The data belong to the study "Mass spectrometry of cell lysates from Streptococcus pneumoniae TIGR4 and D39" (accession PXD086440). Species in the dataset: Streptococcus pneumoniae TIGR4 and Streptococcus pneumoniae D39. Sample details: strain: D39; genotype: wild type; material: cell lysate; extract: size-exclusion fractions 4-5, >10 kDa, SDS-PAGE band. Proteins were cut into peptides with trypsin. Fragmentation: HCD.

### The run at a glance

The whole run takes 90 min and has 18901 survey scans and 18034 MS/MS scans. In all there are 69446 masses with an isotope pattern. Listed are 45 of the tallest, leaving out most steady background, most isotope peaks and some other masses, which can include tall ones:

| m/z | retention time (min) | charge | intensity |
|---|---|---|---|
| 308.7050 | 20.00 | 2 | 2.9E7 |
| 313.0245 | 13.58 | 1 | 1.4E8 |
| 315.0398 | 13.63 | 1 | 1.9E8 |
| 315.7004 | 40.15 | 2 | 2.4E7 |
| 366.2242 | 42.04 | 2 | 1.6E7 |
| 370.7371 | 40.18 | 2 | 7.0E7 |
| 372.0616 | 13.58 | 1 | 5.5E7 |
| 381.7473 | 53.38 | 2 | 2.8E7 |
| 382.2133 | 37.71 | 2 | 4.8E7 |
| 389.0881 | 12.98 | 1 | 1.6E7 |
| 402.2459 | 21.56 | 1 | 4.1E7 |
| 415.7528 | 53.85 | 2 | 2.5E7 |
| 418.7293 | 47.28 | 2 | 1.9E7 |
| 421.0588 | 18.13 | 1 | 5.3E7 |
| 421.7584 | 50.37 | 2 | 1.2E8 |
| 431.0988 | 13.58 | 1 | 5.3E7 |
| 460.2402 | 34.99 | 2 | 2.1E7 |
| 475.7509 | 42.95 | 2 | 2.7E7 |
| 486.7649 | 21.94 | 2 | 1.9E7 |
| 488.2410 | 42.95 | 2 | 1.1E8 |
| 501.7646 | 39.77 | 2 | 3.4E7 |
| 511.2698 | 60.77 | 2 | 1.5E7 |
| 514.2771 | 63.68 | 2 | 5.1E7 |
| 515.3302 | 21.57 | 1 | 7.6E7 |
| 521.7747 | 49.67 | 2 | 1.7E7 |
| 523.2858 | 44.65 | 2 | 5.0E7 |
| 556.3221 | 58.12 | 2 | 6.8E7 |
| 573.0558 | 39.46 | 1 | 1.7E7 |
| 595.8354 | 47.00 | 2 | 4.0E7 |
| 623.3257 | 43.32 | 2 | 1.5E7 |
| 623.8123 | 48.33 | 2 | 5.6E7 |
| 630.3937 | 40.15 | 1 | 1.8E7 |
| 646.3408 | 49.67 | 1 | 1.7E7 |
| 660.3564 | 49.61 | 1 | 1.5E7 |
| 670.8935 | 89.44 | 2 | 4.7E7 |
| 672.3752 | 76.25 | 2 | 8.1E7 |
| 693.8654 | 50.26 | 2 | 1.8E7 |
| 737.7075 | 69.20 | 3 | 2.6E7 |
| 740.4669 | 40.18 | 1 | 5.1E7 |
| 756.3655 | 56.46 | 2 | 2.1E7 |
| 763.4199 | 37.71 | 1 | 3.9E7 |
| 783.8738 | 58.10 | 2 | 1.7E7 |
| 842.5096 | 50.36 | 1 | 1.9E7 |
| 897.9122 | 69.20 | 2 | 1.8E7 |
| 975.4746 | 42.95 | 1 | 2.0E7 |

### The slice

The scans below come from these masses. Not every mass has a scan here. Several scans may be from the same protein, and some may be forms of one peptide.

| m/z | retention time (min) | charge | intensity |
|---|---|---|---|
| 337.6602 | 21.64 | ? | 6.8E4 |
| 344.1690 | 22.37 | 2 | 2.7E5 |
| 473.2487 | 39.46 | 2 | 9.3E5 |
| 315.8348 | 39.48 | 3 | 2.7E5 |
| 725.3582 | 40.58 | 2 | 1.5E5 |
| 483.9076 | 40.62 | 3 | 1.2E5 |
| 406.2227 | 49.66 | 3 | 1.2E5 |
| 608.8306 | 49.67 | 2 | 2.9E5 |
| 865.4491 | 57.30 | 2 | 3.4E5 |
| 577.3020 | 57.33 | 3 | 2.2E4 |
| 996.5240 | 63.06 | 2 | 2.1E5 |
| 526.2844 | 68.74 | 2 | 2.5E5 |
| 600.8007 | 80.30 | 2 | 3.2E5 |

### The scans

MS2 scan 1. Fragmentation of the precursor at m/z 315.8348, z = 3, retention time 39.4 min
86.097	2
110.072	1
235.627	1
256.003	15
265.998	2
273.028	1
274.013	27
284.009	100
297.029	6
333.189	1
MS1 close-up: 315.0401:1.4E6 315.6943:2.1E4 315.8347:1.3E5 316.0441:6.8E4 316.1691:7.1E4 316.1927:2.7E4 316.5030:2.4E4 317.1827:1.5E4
Proposed sequence: GGTFLHSAR [fairly high, 90%]
Marked peaks: 86.097 is imm(L/I), 110.072 is imm(H), 235.627 is y4++, 333.189 is y3

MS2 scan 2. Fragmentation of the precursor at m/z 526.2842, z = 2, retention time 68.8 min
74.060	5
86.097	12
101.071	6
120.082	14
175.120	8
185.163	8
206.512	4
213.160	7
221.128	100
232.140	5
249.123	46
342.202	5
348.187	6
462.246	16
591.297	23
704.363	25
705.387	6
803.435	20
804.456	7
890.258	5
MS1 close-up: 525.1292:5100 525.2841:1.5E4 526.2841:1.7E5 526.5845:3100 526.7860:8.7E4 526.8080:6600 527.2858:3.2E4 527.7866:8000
Proposed sequence: TFVIEVMGR [high, 99%]
Marked peaks: 74.060 is a1, 86.097 is imm(L/I), 120.082 is imm(F), 175.120 is y1, 185.163 is int VI-CO, 213.160 is int VI, 221.128 is a2, 232.140 is y2, 249.123 is b2, 342.202 is int VIE, 348.187 is b3, 462.246 is y4, 591.297 is y5, 704.363 is y6, 803.435 is y7

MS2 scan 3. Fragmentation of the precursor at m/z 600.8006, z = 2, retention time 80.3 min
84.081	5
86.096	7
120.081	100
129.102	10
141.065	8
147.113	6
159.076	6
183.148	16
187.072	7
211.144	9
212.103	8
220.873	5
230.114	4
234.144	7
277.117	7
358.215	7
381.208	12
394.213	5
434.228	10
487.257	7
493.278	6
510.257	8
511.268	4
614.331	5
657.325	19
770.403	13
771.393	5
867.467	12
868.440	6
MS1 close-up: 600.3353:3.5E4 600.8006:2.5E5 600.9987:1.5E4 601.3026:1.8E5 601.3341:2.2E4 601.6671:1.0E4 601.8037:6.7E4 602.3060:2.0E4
Proposed sequence: ADFPLFEFSK [high, 99%]
Marked peaks: 84.081 is imm(K-NH3), 86.096 is imm(L/I), 120.081 is imm(F), 129.102 is y1-H2O, 147.113 is y1, 159.076 is a2, 183.148 is int PL-CO, 187.072 is b2, 211.144 is int PL, 234.144 is y2, 277.117 is int FE, 358.215 is int FPL, 381.208 is y3, 434.228 is y7++, 487.257 is int PLFE, 510.257 is y4, 657.325 is y5, 770.403 is y6, 867.467 is y7

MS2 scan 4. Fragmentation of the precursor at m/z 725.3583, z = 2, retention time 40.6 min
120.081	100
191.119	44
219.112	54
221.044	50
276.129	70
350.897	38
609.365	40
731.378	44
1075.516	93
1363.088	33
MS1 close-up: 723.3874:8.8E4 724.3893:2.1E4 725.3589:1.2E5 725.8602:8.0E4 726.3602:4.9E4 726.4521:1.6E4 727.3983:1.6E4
Proposed sequence: FAGVGATDRENNAK [fairly high, 90%]
Marked peaks: 120.081 is imm(F), 191.119 is a2, 219.112 is b2, 276.129 is b3, 731.378 is y6, 1075.516 is y10

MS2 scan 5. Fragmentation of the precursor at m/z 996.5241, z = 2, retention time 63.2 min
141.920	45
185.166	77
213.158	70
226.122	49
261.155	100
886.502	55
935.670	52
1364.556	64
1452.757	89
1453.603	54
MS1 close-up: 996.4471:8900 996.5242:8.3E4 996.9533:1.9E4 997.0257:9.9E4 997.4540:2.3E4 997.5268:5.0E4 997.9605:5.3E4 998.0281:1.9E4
Proposed sequence: IVVNNPHEADIELSSLNK [low, 60%] / none of these [low, 40%]
Marked peaks: 185.166 is a2, 213.158 is b2, 261.155 is y2, 886.502 is y8-NH3, 1452.757 is y13

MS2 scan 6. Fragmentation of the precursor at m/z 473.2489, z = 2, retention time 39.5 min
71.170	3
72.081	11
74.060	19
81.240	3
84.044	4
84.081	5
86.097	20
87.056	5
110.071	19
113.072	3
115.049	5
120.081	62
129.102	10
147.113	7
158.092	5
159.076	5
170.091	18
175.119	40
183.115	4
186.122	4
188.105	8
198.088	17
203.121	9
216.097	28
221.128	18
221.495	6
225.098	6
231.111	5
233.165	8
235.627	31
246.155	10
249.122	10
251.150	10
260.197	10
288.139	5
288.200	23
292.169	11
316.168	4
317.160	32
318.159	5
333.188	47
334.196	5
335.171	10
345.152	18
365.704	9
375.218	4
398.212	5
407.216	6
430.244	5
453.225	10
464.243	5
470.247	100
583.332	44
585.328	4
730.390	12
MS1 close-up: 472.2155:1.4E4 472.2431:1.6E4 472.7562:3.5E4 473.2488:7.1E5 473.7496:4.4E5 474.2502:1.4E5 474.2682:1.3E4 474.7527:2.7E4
Proposed sequence: GGTFLHSAR [high, 99%]
Marked peaks: 74.060 is imm(T), 86.097 is imm(L/I), 87.056 is a2, 110.071 is imm(H), 115.049 is b2, 120.081 is imm(F), 158.092 is y1-NH3, 159.076 is int GT, 175.119 is y1, 188.105 is a3, 198.088 is b3-H2O, 216.097 is b3, 221.128 is int TF-CO, 225.098 is int HS, 231.111 is int TF-H2O, 235.627 is y4++, 246.155 is y2, 249.122 is int TF, 251.150 is int LH, 292.169 is y5++, 333.188 is y3, 345.152 is b4-H2O, 365.704 is y6++, 407.216 is y7-H2O++, 453.225 is y4-NH3, 464.243 is precursor-H2O++, 470.247 is y4, 583.332 is y5, 730.390 is y6

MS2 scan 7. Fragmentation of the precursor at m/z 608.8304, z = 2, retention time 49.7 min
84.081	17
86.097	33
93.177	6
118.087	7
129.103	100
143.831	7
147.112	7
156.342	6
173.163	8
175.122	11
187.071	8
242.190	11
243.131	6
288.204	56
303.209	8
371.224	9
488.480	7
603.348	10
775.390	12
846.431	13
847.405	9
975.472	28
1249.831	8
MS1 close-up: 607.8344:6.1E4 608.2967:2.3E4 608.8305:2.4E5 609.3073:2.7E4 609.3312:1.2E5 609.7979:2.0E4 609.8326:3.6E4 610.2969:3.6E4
Proposed sequence: LKEAGDISDLR [high, 99%]
Marked peaks: 84.081 is imm(K-NH3), 86.097 is imm(L/I), 175.122 is y1, 242.190 is b2, 288.204 is y2, 371.224 is b3, 603.348 is y5, 775.390 is y7, 846.431 is y8, 975.472 is y9

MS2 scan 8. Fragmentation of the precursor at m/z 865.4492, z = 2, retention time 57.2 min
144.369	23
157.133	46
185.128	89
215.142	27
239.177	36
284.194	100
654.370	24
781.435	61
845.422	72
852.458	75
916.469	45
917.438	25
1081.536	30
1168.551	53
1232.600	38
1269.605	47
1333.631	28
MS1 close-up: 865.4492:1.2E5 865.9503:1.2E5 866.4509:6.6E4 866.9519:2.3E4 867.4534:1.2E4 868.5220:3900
Proposed sequence: IAVLTSGGDAPGM(ox)NAAIR [fairly high, 90%]
Marked peaks: 157.133 is a2, 185.128 is b2, 284.194 is b3, 781.435 is y8-CH4SO, 845.422 is y8, 916.469 is y9, 1081.536 is y12-CH4SO, 1168.551 is b13-H2O, 1333.631 is y14

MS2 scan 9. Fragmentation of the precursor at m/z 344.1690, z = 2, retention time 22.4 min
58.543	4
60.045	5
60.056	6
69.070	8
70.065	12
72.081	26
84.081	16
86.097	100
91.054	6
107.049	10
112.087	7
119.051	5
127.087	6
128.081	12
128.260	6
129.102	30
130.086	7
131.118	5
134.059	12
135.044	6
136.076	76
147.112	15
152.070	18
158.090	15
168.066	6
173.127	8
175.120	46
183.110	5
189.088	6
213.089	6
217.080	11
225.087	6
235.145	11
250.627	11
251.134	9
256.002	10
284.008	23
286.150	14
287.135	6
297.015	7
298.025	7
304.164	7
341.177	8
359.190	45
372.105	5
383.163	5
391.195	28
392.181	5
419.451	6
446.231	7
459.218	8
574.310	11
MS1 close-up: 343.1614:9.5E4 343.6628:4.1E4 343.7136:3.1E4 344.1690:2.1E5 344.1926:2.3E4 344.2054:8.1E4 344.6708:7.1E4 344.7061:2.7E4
Proposed sequence: unidentified

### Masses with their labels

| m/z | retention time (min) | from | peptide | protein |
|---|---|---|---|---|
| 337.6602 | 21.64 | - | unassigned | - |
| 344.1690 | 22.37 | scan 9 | unassigned | - |
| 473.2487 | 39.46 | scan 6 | GGTFLHSAR | pfkA |
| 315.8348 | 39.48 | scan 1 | GGTFLHSAR | pfkA |
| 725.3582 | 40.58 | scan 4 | FAGVGATDRENNAK | dITP/XTP pyrophosphatase (A0A0H2ZMR5) |
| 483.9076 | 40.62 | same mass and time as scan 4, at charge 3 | FAGVGATDRENNAK | dITP/XTP pyrophosphatase (A0A0H2ZMR5) |
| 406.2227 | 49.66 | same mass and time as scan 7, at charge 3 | LKEAGDISDLR | pfkA |
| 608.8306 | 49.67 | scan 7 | LKEAGDISDLR | pfkA |
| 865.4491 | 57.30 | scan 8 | IAVLTSGGDAPGM(ox)NAAIR | pfkA |
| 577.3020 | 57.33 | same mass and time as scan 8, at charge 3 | IAVLTSGGDAPGM(ox)NAAIR | pfkA |
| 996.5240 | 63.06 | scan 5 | IVVNNPHEADIELSSLNK (uncertain) | pfkA, if the peptide is right |
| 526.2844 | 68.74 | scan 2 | TFVIEVMGR | pfkA |
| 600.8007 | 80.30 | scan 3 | ADFPLFEFSK | dITP/XTP pyrophosphatase (A0A0H2ZMR5) |

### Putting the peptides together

- Scans 1, 2, 6, 7 and 8: 4 peptides of ATP-dependent 6-phosphofructokinase (pfkA, Q04L24). These scans cover residues 4-21, 64-72, 163-171 and 234-244 of its 335 residues. Scan 5 may belong here too.
- Scans 3 and 4: 2 peptides of dITP/XTP pyrophosphatase (SPD_1660, A0A0H2ZMR5). These scans cover residues 33-42 and 209-222 of its 323 residues.